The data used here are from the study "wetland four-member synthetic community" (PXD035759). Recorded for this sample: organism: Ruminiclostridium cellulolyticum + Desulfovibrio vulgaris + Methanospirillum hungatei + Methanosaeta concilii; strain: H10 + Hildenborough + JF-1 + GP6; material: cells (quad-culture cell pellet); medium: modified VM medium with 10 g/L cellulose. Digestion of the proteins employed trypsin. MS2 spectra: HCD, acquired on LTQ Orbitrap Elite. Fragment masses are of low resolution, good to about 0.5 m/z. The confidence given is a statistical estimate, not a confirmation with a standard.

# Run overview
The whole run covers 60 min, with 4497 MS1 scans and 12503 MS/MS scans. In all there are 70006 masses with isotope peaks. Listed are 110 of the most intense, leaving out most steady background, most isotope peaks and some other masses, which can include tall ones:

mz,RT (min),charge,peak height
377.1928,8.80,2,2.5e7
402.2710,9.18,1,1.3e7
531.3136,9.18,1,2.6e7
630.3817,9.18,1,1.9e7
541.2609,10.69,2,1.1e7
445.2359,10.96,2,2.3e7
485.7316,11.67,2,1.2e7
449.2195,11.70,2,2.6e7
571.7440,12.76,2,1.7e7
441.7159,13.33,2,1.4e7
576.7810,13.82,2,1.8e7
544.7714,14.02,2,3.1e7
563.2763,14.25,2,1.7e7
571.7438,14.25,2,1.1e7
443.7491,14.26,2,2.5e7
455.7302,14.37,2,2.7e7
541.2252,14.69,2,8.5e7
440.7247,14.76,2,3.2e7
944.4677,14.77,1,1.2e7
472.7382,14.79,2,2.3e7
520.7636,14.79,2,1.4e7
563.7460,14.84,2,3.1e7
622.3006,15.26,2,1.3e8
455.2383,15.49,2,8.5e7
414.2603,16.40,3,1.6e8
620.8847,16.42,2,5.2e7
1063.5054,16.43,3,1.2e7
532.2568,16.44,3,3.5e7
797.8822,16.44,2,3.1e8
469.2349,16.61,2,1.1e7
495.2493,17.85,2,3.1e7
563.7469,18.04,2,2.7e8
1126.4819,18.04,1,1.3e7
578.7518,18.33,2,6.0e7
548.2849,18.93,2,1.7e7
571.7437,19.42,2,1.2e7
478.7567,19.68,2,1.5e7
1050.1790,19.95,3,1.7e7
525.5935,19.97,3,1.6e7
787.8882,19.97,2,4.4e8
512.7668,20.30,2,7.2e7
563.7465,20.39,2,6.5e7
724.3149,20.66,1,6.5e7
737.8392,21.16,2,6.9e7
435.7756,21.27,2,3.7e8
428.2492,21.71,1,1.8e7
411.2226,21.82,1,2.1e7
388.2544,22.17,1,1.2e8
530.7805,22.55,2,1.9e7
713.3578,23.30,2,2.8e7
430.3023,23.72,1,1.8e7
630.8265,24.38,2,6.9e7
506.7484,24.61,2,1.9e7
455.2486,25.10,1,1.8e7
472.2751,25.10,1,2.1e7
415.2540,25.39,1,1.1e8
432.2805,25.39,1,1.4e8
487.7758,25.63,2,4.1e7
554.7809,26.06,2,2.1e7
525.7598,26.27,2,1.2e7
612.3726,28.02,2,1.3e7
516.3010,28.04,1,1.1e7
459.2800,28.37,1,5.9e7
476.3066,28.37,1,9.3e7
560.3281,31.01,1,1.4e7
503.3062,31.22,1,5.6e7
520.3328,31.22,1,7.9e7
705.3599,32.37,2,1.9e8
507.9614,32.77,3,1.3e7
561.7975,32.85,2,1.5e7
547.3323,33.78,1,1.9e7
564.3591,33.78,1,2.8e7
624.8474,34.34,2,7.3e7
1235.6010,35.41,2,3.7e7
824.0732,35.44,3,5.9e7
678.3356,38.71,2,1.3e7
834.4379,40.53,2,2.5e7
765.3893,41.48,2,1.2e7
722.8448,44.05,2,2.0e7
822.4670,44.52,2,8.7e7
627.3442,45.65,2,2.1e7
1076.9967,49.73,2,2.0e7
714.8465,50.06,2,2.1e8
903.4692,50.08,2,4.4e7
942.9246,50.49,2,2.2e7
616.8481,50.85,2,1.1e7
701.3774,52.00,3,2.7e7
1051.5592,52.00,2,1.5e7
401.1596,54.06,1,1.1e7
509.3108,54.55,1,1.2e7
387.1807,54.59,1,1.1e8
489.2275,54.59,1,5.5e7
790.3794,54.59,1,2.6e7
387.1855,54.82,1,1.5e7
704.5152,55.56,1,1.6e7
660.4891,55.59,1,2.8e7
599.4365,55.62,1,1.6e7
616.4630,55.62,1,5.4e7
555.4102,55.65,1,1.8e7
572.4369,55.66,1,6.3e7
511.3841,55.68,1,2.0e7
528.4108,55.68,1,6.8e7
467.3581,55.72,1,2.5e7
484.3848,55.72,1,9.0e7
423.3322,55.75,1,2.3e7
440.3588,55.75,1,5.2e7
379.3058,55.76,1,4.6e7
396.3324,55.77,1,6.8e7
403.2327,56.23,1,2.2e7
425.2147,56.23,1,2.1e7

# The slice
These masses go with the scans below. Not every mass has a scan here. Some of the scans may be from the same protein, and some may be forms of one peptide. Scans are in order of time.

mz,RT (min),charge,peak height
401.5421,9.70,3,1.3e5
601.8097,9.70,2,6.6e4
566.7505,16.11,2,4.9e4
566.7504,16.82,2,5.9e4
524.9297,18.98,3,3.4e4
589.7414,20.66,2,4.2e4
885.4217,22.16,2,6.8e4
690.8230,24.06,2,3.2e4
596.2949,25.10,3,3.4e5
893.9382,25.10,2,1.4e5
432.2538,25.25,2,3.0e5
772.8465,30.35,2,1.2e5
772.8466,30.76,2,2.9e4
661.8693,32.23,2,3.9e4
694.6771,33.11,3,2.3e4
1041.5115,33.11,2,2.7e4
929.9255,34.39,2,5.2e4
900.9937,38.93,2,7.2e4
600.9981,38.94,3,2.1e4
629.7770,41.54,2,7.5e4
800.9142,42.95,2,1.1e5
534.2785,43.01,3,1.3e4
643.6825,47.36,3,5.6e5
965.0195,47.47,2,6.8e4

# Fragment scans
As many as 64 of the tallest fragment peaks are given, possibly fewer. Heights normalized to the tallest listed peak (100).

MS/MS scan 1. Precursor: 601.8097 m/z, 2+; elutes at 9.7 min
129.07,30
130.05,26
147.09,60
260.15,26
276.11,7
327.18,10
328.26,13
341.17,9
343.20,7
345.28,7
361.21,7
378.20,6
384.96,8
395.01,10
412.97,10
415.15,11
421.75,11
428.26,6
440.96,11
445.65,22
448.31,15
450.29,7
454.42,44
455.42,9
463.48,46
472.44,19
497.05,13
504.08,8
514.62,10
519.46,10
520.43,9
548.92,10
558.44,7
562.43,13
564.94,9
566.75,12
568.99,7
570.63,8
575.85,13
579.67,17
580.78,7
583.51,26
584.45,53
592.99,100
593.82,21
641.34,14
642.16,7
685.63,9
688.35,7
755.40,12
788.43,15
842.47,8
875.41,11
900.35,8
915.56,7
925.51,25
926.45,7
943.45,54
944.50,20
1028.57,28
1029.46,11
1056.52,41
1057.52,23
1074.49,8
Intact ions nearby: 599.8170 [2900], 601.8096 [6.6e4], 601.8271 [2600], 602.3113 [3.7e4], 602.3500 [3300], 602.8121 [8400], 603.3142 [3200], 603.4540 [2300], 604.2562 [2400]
Top hit: GNRSPENSTIK - very strong, 99%
Protein: cellulase (Ccel_2442, B8I606)
Peaks accounted for:
- 147.09: y(1)
- 260.15: y(2)
- 361.21: y(3)
- 448.31: y(4)
- 562.43: y(5)
- 788.43: y(7)
- 395.01: y(7)++
- 875.41: y(8)
- 328.26: b(3)
- 415.15: b(4)
- 641.34: b(6)
- 755.40: b(7)
- 378.20: b(7)++
- 842.47: b(8)
- 421.75: b(8)++
- 943.45: b(9)
- 1056.52: b(10)
- 129.07: y(1)-H2O
- 343.20: y(3)-H2O
- 925.51: b(9)-H2O
- 915.56: a(9)
- 1028.57: a(10)
- 592.99: parent-H2O++
- 642.16: b(6) isotope
- 944.50: b(9) isotope
- 1057.52: b(10) isotope

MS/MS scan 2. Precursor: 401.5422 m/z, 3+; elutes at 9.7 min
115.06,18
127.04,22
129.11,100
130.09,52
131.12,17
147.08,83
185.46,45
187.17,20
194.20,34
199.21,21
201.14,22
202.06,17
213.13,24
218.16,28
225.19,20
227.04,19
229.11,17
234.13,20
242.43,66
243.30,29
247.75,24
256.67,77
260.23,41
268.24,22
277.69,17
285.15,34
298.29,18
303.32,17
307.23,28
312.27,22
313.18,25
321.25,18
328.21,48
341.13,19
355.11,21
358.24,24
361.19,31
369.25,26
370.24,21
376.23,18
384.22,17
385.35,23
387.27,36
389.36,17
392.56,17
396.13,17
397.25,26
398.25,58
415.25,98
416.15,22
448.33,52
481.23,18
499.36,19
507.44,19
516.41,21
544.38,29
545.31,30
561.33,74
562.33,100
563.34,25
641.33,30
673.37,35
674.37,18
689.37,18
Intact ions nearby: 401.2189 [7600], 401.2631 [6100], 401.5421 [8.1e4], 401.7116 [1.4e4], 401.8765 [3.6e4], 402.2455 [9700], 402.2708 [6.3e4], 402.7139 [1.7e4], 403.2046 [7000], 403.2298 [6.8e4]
The same neutral mass as scan 1, at another charge and at about the same time. Shared peaks include that scan's b(3), b(4), b(6), y(1), y(2), y(3), y(4) and y(5).
Top hit: GNRSPENSTIK - very strong, 99%
Protein: cellulase (Ccel_2442, B8I606)
Peaks accounted for:
- 147.08: y(1)
- 260.23: y(2)
- 361.19: y(3)
- 448.33: y(4)
- 562.33: y(5)
- 516.41: y(9)++
- 328.21: b(3)
- 415.25: b(4)
- 256.67: b(5)++
- 641.33: b(6)
- 321.25: b(6)++
- 129.11: y(1)-H2O
- 397.25: b(4)-H2O
- 398.25: b(4)-NH3
- 416.15: b(4) isotope
- 563.34: y(5) isotope

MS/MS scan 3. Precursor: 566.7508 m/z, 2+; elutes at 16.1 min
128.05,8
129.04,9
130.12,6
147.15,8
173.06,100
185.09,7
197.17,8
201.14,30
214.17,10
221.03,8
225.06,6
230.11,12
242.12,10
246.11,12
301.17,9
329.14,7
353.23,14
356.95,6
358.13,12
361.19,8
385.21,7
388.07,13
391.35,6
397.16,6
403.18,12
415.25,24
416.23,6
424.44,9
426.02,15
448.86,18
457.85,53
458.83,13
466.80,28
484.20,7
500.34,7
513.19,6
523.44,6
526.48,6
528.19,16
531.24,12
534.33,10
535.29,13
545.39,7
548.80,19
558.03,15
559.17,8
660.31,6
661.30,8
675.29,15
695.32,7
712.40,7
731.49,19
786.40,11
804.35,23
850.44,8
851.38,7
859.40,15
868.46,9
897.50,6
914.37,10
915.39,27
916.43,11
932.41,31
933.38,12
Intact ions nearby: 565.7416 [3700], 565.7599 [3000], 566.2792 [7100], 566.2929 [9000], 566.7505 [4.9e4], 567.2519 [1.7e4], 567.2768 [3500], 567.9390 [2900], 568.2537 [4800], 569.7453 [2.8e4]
Top hit: SIQEM[Oxidation]LGHSD - very strong, 99%
Protein: Tyrosine recombinase XerC (xerC, B8I2V9)
Peaks accounted for:
- 221.03: y(2)
- 358.13: y(3)
- 415.25: y(4)
- 528.19: y(5)
- 675.29: y(6)
- 804.35: y(7)
- 932.41: y(8)
- 466.80: y(8)++
- 523.44: y(9)++
- 201.14: b(2)
- 397.16: y(4)-H2O
- 914.37: y(8)-H2O
- 915.39: y(8)-NH3
- 457.85: y(8)-H2O++
- 173.06: a(2)
- 301.17: a(3)
- 558.03: parent-H2O++
- 416.23: y(4) isotope
- 916.43: y(8)-NH3 isotope
- 933.38: y(8) isotope

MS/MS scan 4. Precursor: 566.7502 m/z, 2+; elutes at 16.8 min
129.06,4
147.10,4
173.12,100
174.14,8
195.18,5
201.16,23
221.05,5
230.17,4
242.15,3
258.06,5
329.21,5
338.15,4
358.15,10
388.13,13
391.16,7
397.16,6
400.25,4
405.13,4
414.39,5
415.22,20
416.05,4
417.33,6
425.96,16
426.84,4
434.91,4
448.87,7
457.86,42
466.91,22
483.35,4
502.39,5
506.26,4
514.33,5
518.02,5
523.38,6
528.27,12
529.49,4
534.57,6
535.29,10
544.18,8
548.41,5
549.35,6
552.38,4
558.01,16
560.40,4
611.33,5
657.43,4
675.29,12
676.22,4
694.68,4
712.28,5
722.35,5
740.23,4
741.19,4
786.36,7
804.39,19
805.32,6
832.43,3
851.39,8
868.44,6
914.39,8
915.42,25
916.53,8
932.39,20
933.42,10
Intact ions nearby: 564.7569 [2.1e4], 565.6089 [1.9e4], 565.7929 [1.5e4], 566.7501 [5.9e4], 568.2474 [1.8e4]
Same precursor as scan 3. The peaks in common include that scan's y(2), y(3), y(4), y(5), y(6), y(7), y(8) and y(8)++.
Top hit: SIQEM[Oxidation]LGHSD - very strong, 99%
Protein: Tyrosine recombinase XerC (xerC, B8I2V9)
Peaks accounted for:
- 221.05: y(2)
- 358.15: y(3)
- 415.22: y(4)
- 528.27: y(5)
- 675.29: y(6)
- 338.15: y(6)++
- 804.39: y(7)
- 932.39: y(8)
- 466.91: y(8)++
- 201.16: b(2)
- 329.21: b(3)
- 397.16: y(4)-H2O
- 786.36: y(7)-H2O
- 914.39: y(8)-H2O
- 915.42: y(8)-NH3
- 457.86: y(8)-H2O++
- 173.12: a(2)
- 558.01: parent-H2O++
- 416.05: y(4) isotope
- 676.22: y(6) isotope
- 805.32: y(7) isotope
- 916.53: y(8)-NH3 isotope
- 933.42: y(8) isotope

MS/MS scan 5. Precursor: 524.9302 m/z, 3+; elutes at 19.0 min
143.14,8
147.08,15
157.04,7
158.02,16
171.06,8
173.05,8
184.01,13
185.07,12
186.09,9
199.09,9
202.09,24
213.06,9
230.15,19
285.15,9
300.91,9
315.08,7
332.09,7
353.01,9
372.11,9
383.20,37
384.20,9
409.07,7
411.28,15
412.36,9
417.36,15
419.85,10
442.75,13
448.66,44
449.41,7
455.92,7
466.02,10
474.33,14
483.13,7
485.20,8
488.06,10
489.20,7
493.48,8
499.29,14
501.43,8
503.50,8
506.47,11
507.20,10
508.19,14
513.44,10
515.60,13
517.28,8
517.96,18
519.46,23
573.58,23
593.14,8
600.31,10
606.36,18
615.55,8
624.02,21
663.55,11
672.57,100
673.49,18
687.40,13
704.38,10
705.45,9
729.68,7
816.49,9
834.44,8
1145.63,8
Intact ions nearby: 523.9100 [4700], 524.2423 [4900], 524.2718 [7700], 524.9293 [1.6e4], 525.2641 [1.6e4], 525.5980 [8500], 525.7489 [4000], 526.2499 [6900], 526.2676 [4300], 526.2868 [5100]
Top hit: NDPTSELESPKVEK - very strong, 99%
Protein: Tyrosine recombinase XerC (xerC, B8I2V9)
Peaks accounted for:
- 147.08: y(1)
- 503.50: y(4)
- 600.31: y(5)
- 300.91: y(5)++
- 687.40: y(6)
- 816.49: y(7)
- 409.07: y(7)++
- 1145.63: y(10)
- 573.58: y(10)++
- 624.02: y(11)++
- 672.57: y(12)++
- 448.66: y(12)+++
- 230.15: b(2)
- 213.06: b(2)-NH3
- 202.09: a(2)

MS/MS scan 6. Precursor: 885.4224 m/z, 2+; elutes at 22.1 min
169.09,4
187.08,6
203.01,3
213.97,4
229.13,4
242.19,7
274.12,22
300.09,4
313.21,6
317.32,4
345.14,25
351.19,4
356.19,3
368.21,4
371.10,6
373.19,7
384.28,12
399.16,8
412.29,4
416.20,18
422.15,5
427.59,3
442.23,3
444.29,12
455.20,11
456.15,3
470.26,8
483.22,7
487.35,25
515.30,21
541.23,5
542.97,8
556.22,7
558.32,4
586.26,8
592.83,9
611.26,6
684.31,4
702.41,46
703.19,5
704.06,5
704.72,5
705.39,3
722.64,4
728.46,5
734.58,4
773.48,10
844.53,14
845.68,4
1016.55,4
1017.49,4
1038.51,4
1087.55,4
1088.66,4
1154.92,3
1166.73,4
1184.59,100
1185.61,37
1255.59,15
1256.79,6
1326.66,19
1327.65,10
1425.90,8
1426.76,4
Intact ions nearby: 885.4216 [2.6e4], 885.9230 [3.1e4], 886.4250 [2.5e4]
Top hit: AAMAVAAPAGDAAPAEEEK - very strong, 99%
Protein: Large ribosomal subunit protein bL12 (rplL, Q727C8, Nitratidesulfovibrio vulgaris)
Peaks accounted for:
- 702.41: y(6)
- 773.48: y(7)
- 844.53: y(8)
- 1016.55: y(10)
- 1087.55: y(11)
- 1184.59: y(12)
- 592.83: y(12)++
- 1255.59: y(13)
- 1326.66: y(14)
- 274.12: b(3)
- 345.14: b(4)
- 444.29: b(5)
- 515.30: b(6)
- 586.26: b(7)
- 684.31: y(6)-H2O
- 317.32: a(4)
- 416.20: a(5)
- 487.35: a(6)
- 558.32: a(7)
- 845.68: y(8) isotope
- 1185.61: y(12) isotope
- 1327.65: y(14) isotope

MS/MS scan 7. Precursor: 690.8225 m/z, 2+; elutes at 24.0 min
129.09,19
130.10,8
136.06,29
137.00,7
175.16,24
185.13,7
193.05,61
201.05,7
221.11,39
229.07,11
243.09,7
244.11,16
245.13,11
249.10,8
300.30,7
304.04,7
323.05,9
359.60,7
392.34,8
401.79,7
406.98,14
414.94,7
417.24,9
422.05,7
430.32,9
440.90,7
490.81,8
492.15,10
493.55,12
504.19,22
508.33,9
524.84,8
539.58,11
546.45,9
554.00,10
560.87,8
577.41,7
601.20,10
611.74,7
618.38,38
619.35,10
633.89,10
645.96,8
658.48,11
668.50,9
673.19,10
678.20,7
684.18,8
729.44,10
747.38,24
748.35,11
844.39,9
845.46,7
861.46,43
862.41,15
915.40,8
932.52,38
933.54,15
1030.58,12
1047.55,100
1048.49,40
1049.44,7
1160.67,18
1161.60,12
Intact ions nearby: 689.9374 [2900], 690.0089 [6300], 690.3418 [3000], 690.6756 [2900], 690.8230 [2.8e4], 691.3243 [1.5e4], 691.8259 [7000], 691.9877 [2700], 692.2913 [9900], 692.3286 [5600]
Top hit: GYIDANENSLER - very strong, 99%
Protein: cellulase (Ccel_2442, B8I606)
Peaks accounted for:
- 175.16: y(1)
- 417.24: y(3)
- 504.19: y(4)
- 618.38: y(5)
- 747.38: y(6)
- 861.46: y(7)
- 932.52: y(8)
- 1047.55: y(9)
- 1160.67: y(10)
- 221.11: b(2)
- 729.44: y(6)-H2O
- 844.39: y(7)-NH3
- 915.40: y(8)-NH3
- 1030.58: y(9)-NH3
- 193.05: a(2)
- 136.06: imm Y
- 619.35: y(5) isotope
- 748.35: y(6) isotope
- 862.41: y(7) isotope
- 933.54: y(8) isotope
- 1048.49: y(9) isotope
- 1161.60: y(10) isotope

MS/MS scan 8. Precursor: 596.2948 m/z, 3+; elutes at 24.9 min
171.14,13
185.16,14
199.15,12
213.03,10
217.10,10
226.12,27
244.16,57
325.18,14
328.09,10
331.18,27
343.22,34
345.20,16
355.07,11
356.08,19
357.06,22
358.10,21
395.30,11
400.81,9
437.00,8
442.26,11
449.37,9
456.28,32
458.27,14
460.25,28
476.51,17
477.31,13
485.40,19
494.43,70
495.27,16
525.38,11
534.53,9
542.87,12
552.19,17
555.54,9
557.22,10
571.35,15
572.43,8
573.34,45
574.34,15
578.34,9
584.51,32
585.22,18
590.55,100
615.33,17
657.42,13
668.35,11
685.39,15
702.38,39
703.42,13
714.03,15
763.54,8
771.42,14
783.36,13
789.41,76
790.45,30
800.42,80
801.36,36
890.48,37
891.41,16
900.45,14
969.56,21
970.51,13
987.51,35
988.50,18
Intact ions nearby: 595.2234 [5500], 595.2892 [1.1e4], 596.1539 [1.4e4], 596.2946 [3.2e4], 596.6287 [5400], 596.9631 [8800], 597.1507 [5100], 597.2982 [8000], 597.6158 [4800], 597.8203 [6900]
Top hit: DKVIDNDPTSELESPK - very strong, 99%
Protein: Tyrosine recombinase XerC (xerC, B8I2V9)
Peaks accounted for:
- 331.18: y(3)
- 460.25: y(4)
- 573.34: y(5)
- 702.38: y(6)
- 789.41: y(7)
- 395.30: y(7)++
- 890.48: y(8)
- 987.51: y(9)
- 494.43: y(9)++
- 343.22: b(3)
- 456.28: b(4)
- 571.35: b(5)
- 685.39: b(6)
- 800.42: b(7)
- 400.81: b(7)++
- 449.37: b(8)++
- 442.26: y(4)-H2O
- 771.42: y(7)-H2O
- 325.18: b(3)-H2O
- 668.35: b(6)-NH3
- 783.36: b(7)-NH3
- 226.12: b(2)-H2O or y(2)-H2O
- 244.16: y(2) or b(2)
- 763.54: b(14)-H2O++ or y(14)-H2O++
- 590.55: parent-H2O+++
- 574.34: y(5) isotope
- 703.42: y(6) isotope
- 790.45: y(7) isotope
- 801.36: b(7) isotope
- 891.41: y(8) isotope
- 988.50: y(9) isotope

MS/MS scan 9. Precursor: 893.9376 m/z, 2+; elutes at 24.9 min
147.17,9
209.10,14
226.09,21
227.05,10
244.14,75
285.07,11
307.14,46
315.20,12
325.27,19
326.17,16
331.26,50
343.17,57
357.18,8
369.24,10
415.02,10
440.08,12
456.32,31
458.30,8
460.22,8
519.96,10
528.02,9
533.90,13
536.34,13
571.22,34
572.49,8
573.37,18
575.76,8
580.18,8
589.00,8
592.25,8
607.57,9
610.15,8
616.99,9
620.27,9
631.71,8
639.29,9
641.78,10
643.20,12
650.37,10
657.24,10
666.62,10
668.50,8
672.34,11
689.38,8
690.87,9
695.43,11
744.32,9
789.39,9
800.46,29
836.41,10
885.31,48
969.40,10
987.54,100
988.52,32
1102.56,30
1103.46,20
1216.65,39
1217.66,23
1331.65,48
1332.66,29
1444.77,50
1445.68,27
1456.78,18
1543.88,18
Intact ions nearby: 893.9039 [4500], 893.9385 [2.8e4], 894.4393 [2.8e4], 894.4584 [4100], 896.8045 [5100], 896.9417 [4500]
The same neutral mass as scan 8, in a different charge state and at about the same time. Recurring here: scan 8's b(4), b(5), b(7), y(3), y(4), y(5), y(7) and y(9).
Top hit: DKVIDNDPTSELESPK - very strong, 99%
Protein: Tyrosine recombinase XerC (xerC, B8I2V9)
Peaks accounted for:
- 147.17: y(1)
- 331.26: y(3)
- 460.22: y(4)
- 573.37: y(5)
- 789.39: y(7)
- 987.54: y(9)
- 1102.56: y(10)
- 1216.65: y(11)
- 1331.65: y(12)
- 666.62: y(12)++
- 1444.77: y(13)
- 1543.88: y(14)
- 836.41: y(15)++
- 343.17: b(3)
- 456.32: b(4)
- 571.22: b(5)
- 800.46: b(7)
- 1456.78: b(13)
- 226.09: b(2)-H2O
- 325.27: b(3)-H2O
- 668.50: b(6)-NH3
- 315.20: a(3)
- 244.14: b(2) or y(2)
- 885.31: parent-H2O++
- 988.52: y(9) isotope
- 1103.46: y(10) isotope
- 1217.66: y(11) isotope
- 1332.66: y(12) isotope
- 1445.68: y(13) isotope

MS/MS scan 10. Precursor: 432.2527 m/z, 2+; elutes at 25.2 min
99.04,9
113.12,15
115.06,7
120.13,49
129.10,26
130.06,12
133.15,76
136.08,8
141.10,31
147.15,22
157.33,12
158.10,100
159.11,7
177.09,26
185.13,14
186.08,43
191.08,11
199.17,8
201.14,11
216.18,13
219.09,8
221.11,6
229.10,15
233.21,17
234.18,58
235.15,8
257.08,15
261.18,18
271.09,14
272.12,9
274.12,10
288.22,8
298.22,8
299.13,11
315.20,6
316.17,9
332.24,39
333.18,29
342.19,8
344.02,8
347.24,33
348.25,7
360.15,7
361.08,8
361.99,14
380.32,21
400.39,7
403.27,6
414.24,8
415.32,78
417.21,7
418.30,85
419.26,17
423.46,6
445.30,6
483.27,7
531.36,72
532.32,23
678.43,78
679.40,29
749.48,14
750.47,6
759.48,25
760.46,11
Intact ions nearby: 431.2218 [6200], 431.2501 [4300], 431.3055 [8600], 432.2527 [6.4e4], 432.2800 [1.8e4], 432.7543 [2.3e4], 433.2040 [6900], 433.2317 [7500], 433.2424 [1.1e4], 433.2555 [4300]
Top hit: NAFIALSK - very strong, 99%
Protein: cellulase (Ccel_2442, B8I606)
Peaks accounted for:
- 147.15: y(1)
- 234.18: y(2)
- 347.24: y(3)
- 418.30: y(4)
- 531.36: y(5)
- 678.43: y(6)
- 749.48: y(7)
- 186.08: b(2)
- 333.18: b(3)
- 129.10: y(1)-H2O
- 216.18: y(2)-H2O
- 400.39: y(4)-H2O
- 315.20: b(3)-H2O
- 316.17: b(3)-NH3
- 158.10: a(2)
- 423.46: parent-H2O++
- 120.13: imm F
- 419.26: y(4) isotope
- 532.32: y(5) isotope
- 679.40: y(6) isotope
- 750.47: y(7) isotope

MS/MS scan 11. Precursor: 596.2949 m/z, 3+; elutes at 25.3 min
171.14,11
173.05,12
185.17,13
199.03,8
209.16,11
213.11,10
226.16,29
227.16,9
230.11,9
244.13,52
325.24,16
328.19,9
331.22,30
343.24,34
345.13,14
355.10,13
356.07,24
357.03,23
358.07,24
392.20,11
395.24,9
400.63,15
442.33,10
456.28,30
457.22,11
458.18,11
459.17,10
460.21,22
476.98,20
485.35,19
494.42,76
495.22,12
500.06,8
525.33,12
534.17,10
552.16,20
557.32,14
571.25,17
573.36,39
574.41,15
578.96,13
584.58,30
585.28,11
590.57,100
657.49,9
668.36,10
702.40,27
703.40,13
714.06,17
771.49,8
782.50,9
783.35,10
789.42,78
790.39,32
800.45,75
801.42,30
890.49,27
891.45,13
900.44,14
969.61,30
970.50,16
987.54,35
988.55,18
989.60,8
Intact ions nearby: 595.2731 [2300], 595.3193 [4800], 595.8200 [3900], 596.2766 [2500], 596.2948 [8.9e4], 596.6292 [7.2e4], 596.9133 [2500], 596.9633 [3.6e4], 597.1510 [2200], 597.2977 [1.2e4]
The same precursor as scan 8 and at about the same time. Recurring here: that scan's y(4), y(5), y(6), y(7), y(7)++, y(8), y(9) and y(9)++.
Top hit: DKVIDNDPTSELESPK - very strong, 99%
Protein: Tyrosine recombinase XerC (xerC, B8I2V9)
Peaks accounted for:
- 331.22: y(3)
- 460.21: y(4)
- 573.36: y(5)
- 702.40: y(6)
- 789.42: y(7)
- 395.24: y(7)++
- 890.49: y(8)
- 987.54: y(9)
- 494.42: y(9)++
- 343.24: b(3)
- 456.28: b(4)
- 571.25: b(5)
- 800.45: b(7)
- 500.06: b(9)++
- 325.24: b(3)-H2O
- 668.36: b(6)-NH3
- 783.35: b(7)-NH3
- 226.16: b(2)-H2O or y(2)-H2O
- 244.13: b(2) or y(2)
- 590.57: parent-H2O+++
- 457.22: b(4) isotope
- 574.41: y(5) isotope
- 703.40: y(6) isotope
- 790.39: y(7) isotope
- 801.42: b(7) isotope
- 891.45: y(8) isotope
- 988.55: y(9) isotope

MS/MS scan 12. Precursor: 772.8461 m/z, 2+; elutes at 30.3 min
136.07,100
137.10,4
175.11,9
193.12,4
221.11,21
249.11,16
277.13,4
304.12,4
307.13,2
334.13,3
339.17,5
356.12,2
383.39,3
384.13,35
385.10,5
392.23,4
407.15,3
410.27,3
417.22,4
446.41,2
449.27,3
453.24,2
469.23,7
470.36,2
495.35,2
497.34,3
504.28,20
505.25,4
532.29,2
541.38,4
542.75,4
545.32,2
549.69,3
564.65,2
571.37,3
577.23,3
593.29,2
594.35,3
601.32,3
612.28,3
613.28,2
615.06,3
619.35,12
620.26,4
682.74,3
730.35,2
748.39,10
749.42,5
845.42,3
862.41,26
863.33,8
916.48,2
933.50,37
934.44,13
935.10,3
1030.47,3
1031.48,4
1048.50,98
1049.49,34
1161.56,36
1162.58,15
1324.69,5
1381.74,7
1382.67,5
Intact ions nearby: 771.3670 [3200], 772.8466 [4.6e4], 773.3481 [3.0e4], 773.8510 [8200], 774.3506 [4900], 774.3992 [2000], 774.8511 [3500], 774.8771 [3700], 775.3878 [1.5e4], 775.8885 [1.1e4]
Against scan 7, this peptide measures about 164.05 Da heavier. Recurring here: scan 7's y(1), y(3) and y(4). Moved by the same mass: scan 7's y(10) to 1324.69 (y(11) here).
Top hit: YGYIDANEN[Deamidated]SLER - very strong, 98%
Protein: cellulase (Ccel_2442, B8I606)
Peaks accounted for:
- 175.11: y(1)
- 304.12: y(2)
- 417.22: y(3)
- 504.28: y(4)
- 619.35: y(5)
- 748.39: y(6)
- 862.41: y(7)
- 933.50: y(8)
- 1048.50: y(9)
- 1161.56: y(10)
- 1324.69: y(11)
- 1381.74: y(12)
- 221.11: b(2)
- 384.13: b(3)
- 497.34: b(4)
- 612.28: b(5)
- 601.32: y(5)-H2O
- 730.35: y(6)-H2O
- 845.42: y(7)-NH3
- 916.48: y(8)-NH3
- 1030.47: y(9)-H2O
- 1031.48: y(9)-NH3
- 594.35: b(5)-H2O
- 193.12: a(2)
- 356.12: a(3)
- 469.23: a(4)
- 385.10: b(3) isotope
- 505.25: y(4) isotope
- 620.26: y(5) isotope
- 749.42: y(6) isotope
- 863.33: y(7) isotope
- 934.44: y(8) isotope
- 1049.49: y(9) isotope
- 1162.58: y(10) isotope
- 1382.67: y(12) isotope

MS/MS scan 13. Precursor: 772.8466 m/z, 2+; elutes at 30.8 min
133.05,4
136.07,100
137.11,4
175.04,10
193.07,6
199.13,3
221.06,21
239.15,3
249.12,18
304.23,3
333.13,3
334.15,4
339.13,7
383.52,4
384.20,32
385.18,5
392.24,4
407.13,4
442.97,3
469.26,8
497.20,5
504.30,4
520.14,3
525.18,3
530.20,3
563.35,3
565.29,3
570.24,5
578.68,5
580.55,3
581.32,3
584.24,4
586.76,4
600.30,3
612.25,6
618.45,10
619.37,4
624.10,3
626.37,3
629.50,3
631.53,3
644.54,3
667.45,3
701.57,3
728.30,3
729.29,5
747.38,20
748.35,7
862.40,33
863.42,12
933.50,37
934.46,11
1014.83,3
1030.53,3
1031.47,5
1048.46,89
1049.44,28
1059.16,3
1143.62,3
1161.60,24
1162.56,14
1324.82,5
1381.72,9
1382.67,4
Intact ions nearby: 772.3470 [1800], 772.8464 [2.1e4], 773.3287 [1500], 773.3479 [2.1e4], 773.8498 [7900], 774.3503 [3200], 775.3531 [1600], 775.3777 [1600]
The same precursor as scan 12 and at about the same time. A modification may sit on another residue here, which would move the fragments between the two sites. Shared peaks include scan 12's y(1), y(2), y(4), y(7), y(8), y(9), y(10) and y(12).
Top hit: YGYIDAN[Deamidated]ENSLER - strong, 95%
Protein: cellulase (Ccel_2442, B8I606)
Peaks accounted for:
- 175.04: y(1)
- 304.23: y(2)
- 504.30: y(4)
- 618.45: y(5)
- 747.38: y(6)
- 862.40: y(7)
- 933.50: y(8)
- 1048.46: y(9)
- 1161.60: y(10)
- 581.32: y(10)++
- 1381.72: y(12)
- 221.06: b(2)
- 384.20: b(3)
- 497.20: b(4)
- 612.25: b(5)
- 600.30: y(5)-H2O
- 729.29: y(6)-H2O
- 1030.53: y(9)-H2O
- 1031.47: y(9)-NH3
- 1143.62: y(10)-H2O
- 193.07: a(2)
- 469.26: a(4)
- 584.24: a(5)
- 385.18: b(3) isotope
- 619.37: y(5) isotope
- 748.35: y(6) isotope
- 863.42: y(7) isotope
- 934.46: y(8) isotope
- 1049.44: y(9) isotope
- 1162.56: y(10) isotope
- 1382.67: y(12) isotope

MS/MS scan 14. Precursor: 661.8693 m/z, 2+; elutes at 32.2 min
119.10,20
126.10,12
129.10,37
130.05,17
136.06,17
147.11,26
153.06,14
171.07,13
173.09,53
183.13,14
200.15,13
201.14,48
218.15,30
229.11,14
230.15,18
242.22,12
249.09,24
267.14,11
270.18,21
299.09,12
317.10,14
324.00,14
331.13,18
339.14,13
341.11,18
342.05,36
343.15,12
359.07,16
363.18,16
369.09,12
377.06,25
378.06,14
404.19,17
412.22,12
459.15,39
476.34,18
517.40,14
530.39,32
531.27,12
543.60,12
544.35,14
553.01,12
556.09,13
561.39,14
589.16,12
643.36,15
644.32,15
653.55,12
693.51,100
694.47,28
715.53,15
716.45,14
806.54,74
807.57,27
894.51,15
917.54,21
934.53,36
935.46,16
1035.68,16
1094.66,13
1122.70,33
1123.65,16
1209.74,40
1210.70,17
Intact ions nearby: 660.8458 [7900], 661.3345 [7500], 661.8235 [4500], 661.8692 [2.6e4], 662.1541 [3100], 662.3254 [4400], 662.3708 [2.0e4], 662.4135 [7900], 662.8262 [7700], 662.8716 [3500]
Top hit: ISSTQIYAQIAK - very strong, 99%
Protein: Tyrosine recombinase XerC (xerC, B8I2V9)
Peaks accounted for:
- 147.11: y(1)
- 218.15: y(2)
- 331.13: y(3)
- 459.15: y(4)
- 530.39: y(5)
- 693.51: y(6)
- 806.54: y(7)
- 934.53: y(8)
- 1035.68: y(9)
- 1122.70: y(10)
- 1209.74: y(11)
- 201.14: b(2)
- 517.40: b(5)
- 129.10: y(1)-H2O
- 200.15: y(2)-H2O
- 917.54: y(8)-NH3
- 183.13: b(2)-H2O
- 270.18: b(3)-H2O
- 173.09: a(2)
- 136.06: imm Y
- 531.27: y(5) isotope
- 694.47: y(6) isotope
- 807.57: y(7) isotope
- 935.46: y(8) isotope
- 1123.65: y(10) isotope
- 1210.70: y(11) isotope

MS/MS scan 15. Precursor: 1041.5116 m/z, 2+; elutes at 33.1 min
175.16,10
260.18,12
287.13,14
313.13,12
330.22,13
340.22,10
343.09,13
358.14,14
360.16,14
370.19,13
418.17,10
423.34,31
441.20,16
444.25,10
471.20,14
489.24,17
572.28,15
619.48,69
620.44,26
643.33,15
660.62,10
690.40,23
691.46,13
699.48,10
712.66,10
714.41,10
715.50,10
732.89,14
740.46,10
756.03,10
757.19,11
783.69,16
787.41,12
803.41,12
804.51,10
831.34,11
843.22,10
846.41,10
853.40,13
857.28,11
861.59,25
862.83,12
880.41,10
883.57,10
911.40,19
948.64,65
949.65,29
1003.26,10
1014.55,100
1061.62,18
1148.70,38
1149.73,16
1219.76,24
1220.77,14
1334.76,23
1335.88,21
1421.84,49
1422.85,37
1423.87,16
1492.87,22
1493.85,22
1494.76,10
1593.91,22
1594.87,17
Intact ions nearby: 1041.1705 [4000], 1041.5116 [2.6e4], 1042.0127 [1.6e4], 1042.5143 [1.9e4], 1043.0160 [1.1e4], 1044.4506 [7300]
Top hit: AMTGGATASDASISGNAPVYLK - very strong, 99%
Protein: cellulase (Ccel_2442, B8I606)
Peaks accounted for:
- 260.18: y(2)
- 423.34: y(3)
- 619.48: y(5)
- 690.40: y(6)
- 804.51: y(7)
- 861.59: y(8)
- 948.64: y(9)
- 1061.62: y(10)
- 1148.70: y(11)
- 1219.76: y(12)
- 1334.76: y(13)
- 1421.84: y(14)
- 1492.87: y(15)
- 1593.91: y(16)
- 418.17: b(5)
- 489.24: b(6)
- 471.20: b(6)-H2O
- 572.28: b(7)-H2O
- 643.33: b(8)-H2O
- 175.16: a(2)
- 620.44: y(5) isotope
- 691.46: y(6) isotope
- 949.65: y(9) isotope
- 1149.73: y(11) isotope
- 1220.77: y(12) isotope
- 1335.88: y(13) isotope
- 1422.85: y(14) isotope
- 1493.85: y(15) isotope
- 1594.87: y(16) isotope

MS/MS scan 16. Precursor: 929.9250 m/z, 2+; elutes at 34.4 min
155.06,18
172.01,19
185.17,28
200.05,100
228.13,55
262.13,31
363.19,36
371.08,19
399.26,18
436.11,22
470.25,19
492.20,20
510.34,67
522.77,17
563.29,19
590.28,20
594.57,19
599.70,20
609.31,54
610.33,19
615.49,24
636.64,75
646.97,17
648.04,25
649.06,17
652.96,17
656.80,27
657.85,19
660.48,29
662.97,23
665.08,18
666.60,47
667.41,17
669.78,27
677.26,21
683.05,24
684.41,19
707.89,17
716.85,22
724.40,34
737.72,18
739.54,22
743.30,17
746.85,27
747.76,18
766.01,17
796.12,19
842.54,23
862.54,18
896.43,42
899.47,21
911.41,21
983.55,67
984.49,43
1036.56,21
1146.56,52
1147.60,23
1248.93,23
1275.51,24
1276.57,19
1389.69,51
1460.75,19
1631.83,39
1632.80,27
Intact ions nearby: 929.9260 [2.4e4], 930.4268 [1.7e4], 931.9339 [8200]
Top hit: NIGNANEYSTADVFTDK - very strong, 99%
Protein: cellulase (Ccel_2442, B8I606)
Peaks accounted for:
- 262.13: y(2)
- 363.19: y(3)
- 510.34: y(4)
- 609.31: y(5)
- 724.40: y(6)
- 896.43: y(8)
- 983.55: y(9)
- 1146.56: y(10)
- 1275.51: y(11)
- 1389.69: y(12)
- 1460.75: y(13)
- 1631.83: y(15)
- 228.13: b(2)
- 399.26: b(4)
- 470.25: b(5)
- 200.05: a(2)
- 492.20: y(9)++ or y(4)-H2O
- 610.33: y(5) isotope
- 984.49: y(9) isotope
- 1147.60: y(10) isotope
- 1276.57: y(11) isotope
- 1632.80: y(15) isotope

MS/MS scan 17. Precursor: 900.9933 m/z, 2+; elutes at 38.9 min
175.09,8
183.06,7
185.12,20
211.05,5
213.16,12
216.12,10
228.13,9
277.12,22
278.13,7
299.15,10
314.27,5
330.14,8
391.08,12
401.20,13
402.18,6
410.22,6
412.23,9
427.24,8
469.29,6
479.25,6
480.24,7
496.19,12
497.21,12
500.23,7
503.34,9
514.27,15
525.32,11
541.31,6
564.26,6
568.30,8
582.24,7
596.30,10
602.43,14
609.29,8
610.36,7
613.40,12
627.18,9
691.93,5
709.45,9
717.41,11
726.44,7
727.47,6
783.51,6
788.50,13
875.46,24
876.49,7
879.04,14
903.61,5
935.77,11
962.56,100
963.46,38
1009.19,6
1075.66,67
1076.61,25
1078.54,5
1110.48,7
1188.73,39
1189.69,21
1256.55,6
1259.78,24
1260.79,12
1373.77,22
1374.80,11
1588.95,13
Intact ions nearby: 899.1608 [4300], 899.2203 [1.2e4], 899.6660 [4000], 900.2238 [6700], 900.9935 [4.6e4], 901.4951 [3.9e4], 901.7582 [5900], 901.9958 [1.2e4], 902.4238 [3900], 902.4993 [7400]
Top hit: IVSQNALISSADVTNIR - very strong, 99%
Protein: cellulase (Ccel_2442, B8I606)
Peaks accounted for:
- 175.09: y(1)
- 503.34: y(4)
- 602.43: y(5)
- 717.41: y(6)
- 788.50: y(7)
- 875.46: y(8)
- 962.56: y(9)
- 1075.66: y(10)
- 1188.73: y(11)
- 1259.78: y(12)
- 1373.77: y(13)
- 1588.95: y(15)
- 213.16: b(2)
- 613.40: b(6)
- 726.44: b(7)
- 410.22: b(4)-H2O
- 525.32: b(5)-NH3
- 596.30: b(6)-NH3
- 709.45: b(7)-NH3
- 185.12: a(2)
- 514.27: a(5)
- 876.49: y(8) isotope
- 963.46: y(9) isotope
- 1076.61: y(10) isotope
- 1189.69: y(11) isotope
- 1260.79: y(12) isotope
- 1374.80: y(13) isotope

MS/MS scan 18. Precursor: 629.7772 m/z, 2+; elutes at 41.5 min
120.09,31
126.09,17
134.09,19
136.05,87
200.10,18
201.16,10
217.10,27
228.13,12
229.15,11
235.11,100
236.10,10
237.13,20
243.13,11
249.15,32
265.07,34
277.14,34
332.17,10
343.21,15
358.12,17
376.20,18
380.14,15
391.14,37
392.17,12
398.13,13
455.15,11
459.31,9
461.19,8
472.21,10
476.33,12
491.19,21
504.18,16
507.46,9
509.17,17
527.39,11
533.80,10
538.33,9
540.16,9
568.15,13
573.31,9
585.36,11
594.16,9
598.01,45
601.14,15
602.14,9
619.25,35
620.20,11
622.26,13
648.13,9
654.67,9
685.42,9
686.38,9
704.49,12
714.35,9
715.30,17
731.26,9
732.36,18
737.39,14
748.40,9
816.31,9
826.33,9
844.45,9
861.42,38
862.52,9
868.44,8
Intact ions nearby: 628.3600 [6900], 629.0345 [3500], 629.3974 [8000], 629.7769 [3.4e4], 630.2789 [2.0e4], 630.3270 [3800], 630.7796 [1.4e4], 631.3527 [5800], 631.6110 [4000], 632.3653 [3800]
Top hit: FENIDIEYTD - very strong, 99%
Protein: cellulase (Ccel_2442, B8I606)
Peaks accounted for:
- 134.09: y(1)
- 235.11: y(2)
- 398.13: y(3)
- 868.44: y(7)
- 277.14: b(2)
- 391.14: b(3)
- 504.18: b(4)
- 619.25: b(5)
- 732.36: b(6)
- 861.42: b(7)
- 217.10: y(2)-H2O
- 380.14: y(3)-H2O
- 509.17: y(4)-H2O
- 622.26: y(5)-H2O
- 714.35: b(6)-H2O
- 715.30: b(6)-NH3
- 249.15: a(2)
- 476.33: a(4)
- 136.05: imm Y
- 392.17: b(3) isotope
- 620.20: b(5) isotope
- 862.52: b(7) isotope

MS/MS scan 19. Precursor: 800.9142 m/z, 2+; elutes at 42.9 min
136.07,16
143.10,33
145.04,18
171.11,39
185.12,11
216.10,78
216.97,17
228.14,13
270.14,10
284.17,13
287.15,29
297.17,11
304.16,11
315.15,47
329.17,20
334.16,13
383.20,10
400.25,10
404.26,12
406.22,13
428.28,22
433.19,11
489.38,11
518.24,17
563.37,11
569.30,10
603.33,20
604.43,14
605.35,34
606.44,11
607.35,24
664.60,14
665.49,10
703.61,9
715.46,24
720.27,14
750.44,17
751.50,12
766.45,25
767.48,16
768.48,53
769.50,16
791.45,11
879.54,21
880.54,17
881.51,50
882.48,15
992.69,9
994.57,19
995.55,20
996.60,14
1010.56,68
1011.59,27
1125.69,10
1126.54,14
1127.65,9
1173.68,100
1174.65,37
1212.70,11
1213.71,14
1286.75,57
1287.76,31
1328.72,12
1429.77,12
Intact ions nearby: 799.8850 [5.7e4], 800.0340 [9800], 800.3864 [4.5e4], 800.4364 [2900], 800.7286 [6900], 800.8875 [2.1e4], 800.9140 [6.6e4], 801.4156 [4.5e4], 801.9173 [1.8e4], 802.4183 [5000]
Top hit: SGAVLYEIYSNGSLK - very strong, 99%
Protein: cellulase (Ccel_2442, B8I606)
Peaks accounted for:
- 404.26: y(4)
- 518.24: y(5)
- 605.35: y(6)
- 768.48: y(7)
- 881.51: y(8)
- 1010.56: y(9)
- 1173.68: y(10)
- 1286.75: y(11)
- 145.04: b(2)
- 216.10: b(3)
- 315.15: b(4)
- 428.28: b(5)
- 750.44: y(7)-H2O
- 297.17: b(4)-H2O
- 287.15: a(4)
- 400.25: a(5)
- 563.37: a(6)
- 136.07: imm Y
- 606.44: y(6) isotope
- 769.50: y(7) isotope
- 882.48: y(8) isotope
- 1011.59: y(9) isotope
- 1174.65: y(10) isotope
- 1287.76: y(11) isotope

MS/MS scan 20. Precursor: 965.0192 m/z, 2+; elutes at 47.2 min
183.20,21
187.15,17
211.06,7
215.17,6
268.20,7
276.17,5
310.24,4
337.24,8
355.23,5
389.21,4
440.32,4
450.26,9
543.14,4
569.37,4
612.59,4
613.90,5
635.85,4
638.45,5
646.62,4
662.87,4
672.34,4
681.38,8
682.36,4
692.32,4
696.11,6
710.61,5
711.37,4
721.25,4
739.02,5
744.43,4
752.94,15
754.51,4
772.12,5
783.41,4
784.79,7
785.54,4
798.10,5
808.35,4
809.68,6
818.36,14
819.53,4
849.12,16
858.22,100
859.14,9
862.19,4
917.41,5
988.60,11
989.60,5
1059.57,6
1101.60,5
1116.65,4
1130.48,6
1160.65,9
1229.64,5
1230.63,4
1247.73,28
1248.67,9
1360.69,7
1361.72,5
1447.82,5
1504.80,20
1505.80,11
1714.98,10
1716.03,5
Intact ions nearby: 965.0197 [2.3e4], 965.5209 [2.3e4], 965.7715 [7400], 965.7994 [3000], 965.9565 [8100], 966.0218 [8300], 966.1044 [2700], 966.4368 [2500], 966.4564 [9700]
Top hit: TIPIGSISTAAVHEYLEK - very strong, 99%
Protein: Tyrosine recombinase XerC (xerC, B8I2V9)
Peaks accounted for:
- 276.17: y(2)
- 389.21: y(3)
- 681.38: y(5)
- 818.36: y(6)
- 917.41: y(7)
- 988.60: y(8)
- 1059.57: y(9)
- 1160.65: y(10)
- 1247.73: y(11)
- 1360.69: y(12)
- 1447.82: y(13)
- 1504.80: y(14)
- 752.94: y(14)++
- 809.68: y(15)++
- 1714.98: y(16)
- 858.22: y(16)++
- 215.17: b(2)
- 569.37: b(6)
- 1229.64: y(11)-H2O
- 849.12: y(16)-H2O++
- 187.15: a(2)
- 819.53: y(6) isotope
- 989.60: y(8) isotope
- 1361.72: y(12) isotope
- 1505.80: y(14) isotope
- 1716.03: y(16) isotope

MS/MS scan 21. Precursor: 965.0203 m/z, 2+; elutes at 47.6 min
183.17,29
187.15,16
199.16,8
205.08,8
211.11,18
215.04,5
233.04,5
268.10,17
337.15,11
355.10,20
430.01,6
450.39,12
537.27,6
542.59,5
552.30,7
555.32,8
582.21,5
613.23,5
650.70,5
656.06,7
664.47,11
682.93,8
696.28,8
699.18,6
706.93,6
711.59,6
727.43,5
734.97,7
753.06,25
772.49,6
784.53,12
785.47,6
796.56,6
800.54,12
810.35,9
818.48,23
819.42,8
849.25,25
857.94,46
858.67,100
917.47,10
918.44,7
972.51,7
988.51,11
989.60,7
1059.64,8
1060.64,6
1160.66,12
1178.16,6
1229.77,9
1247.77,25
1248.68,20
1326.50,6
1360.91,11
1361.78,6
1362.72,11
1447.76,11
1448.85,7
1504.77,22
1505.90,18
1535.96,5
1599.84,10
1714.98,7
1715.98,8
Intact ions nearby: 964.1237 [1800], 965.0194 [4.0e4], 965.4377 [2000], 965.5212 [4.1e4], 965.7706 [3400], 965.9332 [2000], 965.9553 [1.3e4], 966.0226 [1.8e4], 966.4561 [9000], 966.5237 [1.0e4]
The same precursor as scan 20 and at about the same time. Shared peaks include scan 20's y(10), y(11), y(12), y(13), y(14), y(14)++, y(16) and y(16)++.
Top hit: TIPIGSISTAAVHEYLEK - very strong, 99%
Protein: Tyrosine recombinase XerC (xerC, B8I2V9)
Peaks accounted for:
- 552.30: y(4)
- 818.48: y(6)
- 917.47: y(7)
- 988.51: y(8)
- 1059.64: y(9)
- 1160.66: y(10)
- 1247.77: y(11)
- 1360.91: y(12)
- 1447.76: y(13)
- 1504.77: y(14)
- 753.06: y(14)++
- 1714.98: y(16)
- 857.94: y(16)++
- 215.04: b(2)
- 1599.84: y(15)-H2O
- 664.47: b(7)-H2O
- 187.15: a(2)
- 800.54: y(15)-H2O++ or y(6)-H2O
- 819.42: y(6) isotope
- 989.60: y(8) isotope
- 1060.64: y(9) isotope
- 1361.78: y(12) isotope
- 1448.85: y(13) isotope
- 1505.90: y(14) isotope
- 1715.98: y(16) isotope

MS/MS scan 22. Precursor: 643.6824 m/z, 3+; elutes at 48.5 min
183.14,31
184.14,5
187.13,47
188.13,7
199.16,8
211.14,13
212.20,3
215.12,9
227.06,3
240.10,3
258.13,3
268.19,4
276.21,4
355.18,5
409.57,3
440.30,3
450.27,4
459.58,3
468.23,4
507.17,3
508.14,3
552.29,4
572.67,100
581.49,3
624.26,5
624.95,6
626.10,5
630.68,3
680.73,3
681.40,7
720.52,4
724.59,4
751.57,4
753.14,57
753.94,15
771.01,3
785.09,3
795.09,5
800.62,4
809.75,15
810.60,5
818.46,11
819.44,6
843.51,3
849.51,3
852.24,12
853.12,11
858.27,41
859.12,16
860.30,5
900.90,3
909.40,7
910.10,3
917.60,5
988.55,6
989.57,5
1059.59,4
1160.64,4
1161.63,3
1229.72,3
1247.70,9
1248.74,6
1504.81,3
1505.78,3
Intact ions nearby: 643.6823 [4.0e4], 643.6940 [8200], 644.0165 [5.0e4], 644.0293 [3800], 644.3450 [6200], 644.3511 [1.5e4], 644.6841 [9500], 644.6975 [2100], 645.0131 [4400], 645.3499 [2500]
The same neutral mass as scan 21, in a different charge state. Recurring here: scan 21's y(7), y(8), y(9), y(10), y(11), y(14), y(14)++ and y(16)++.
Top hit: TIPIGSISTAAVHEYLEK - very strong, 99%
Protein: Tyrosine recombinase XerC (xerC, B8I2V9)
Peaks accounted for:
- 276.21: y(2)
- 552.29: y(4)
- 681.40: y(5)
- 818.46: y(6)
- 917.60: y(7)
- 988.55: y(8)
- 1059.59: y(9)
- 1160.64: y(10)
- 1247.70: y(11)
- 624.26: y(11)++
- 724.59: y(13)++
- 1504.81: y(14)
- 753.14: y(14)++
- 809.75: y(15)++
- 858.27: y(16)++
- 572.67: y(16)+++
- 215.12: b(2)
- 771.01: b(15)++
- 258.13: y(2)-H2O
- 751.57: b(8)-H2O
- 187.13: a(2)
- 819.44: y(6) isotope
- 1161.63: y(10) isotope
- 1505.78: y(14) isotope

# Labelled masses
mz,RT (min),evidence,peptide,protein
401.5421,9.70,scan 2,GNRSPENSTIK,cellulase (B8I606)
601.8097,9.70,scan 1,GNRSPENSTIK,cellulase (B8I606)
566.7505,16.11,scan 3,SIQEM[Oxidation]LGHSD,xerC
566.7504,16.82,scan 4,SIQEM[Oxidation]LGHSD,xerC
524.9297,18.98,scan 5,NDPTSELESPKVEK,xerC
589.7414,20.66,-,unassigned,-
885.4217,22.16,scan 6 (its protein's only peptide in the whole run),AAMAVAAPAGDAAPAEEEK,rplL (rests on one peptide)
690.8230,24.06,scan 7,GYIDANENSLER,cellulase (B8I606)
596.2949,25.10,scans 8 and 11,DKVIDNDPTSELESPK,xerC
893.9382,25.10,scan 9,DKVIDNDPTSELESPK,xerC
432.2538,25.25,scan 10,NAFIALSK,cellulase (B8I606)
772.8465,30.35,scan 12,YGYIDANEN[Deamidated]SLER,cellulase (B8I606)
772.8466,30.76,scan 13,YGYIDAN[Deamidated]ENSLER,cellulase (B8I606)
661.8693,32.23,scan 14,ISSTQIYAQIAK,xerC
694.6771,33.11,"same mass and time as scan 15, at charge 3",AMTGGATASDASISGNAPVYLK,cellulase (B8I606)
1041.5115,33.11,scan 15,AMTGGATASDASISGNAPVYLK,cellulase (B8I606)
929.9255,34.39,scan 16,NIGNANEYSTADVFTDK,cellulase (B8I606)
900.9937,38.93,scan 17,IVSQNALISSADVTNIR,cellulase (B8I606)
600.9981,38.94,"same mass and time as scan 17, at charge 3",IVSQNALISSADVTNIR,cellulase (B8I606)
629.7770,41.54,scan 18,FENIDIEYTD,cellulase (B8I606)
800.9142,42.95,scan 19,SGAVLYEIYSNGSLK,cellulase (B8I606)
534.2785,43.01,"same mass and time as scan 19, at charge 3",SGAVLYEIYSNGSLK,cellulase (B8I606)
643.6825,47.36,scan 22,TIPIGSISTAAVHEYLEK,xerC
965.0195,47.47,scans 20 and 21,TIPIGSISTAAVHEYLEK,xerC

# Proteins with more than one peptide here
- Scans 1, 2, 7, 10, 12, 13, 15, 16, 17, 18 and 19: 9 peptides of cellulase (Ccel_2442, B8I606). These scans cover residues 47-63, 123-130, 140-161, 214-223, 254-268, 298-325 and 509-521 of its 870 residues.
- Scans 3, 4, 5, 8, 9, 11, 14, 20, 21 and 22: 5 peptides of Tyrosine recombinase XerC (xerC, B8I2V9). These scans cover residues 87-105, 175-192 and 259-280 of its 294 residues.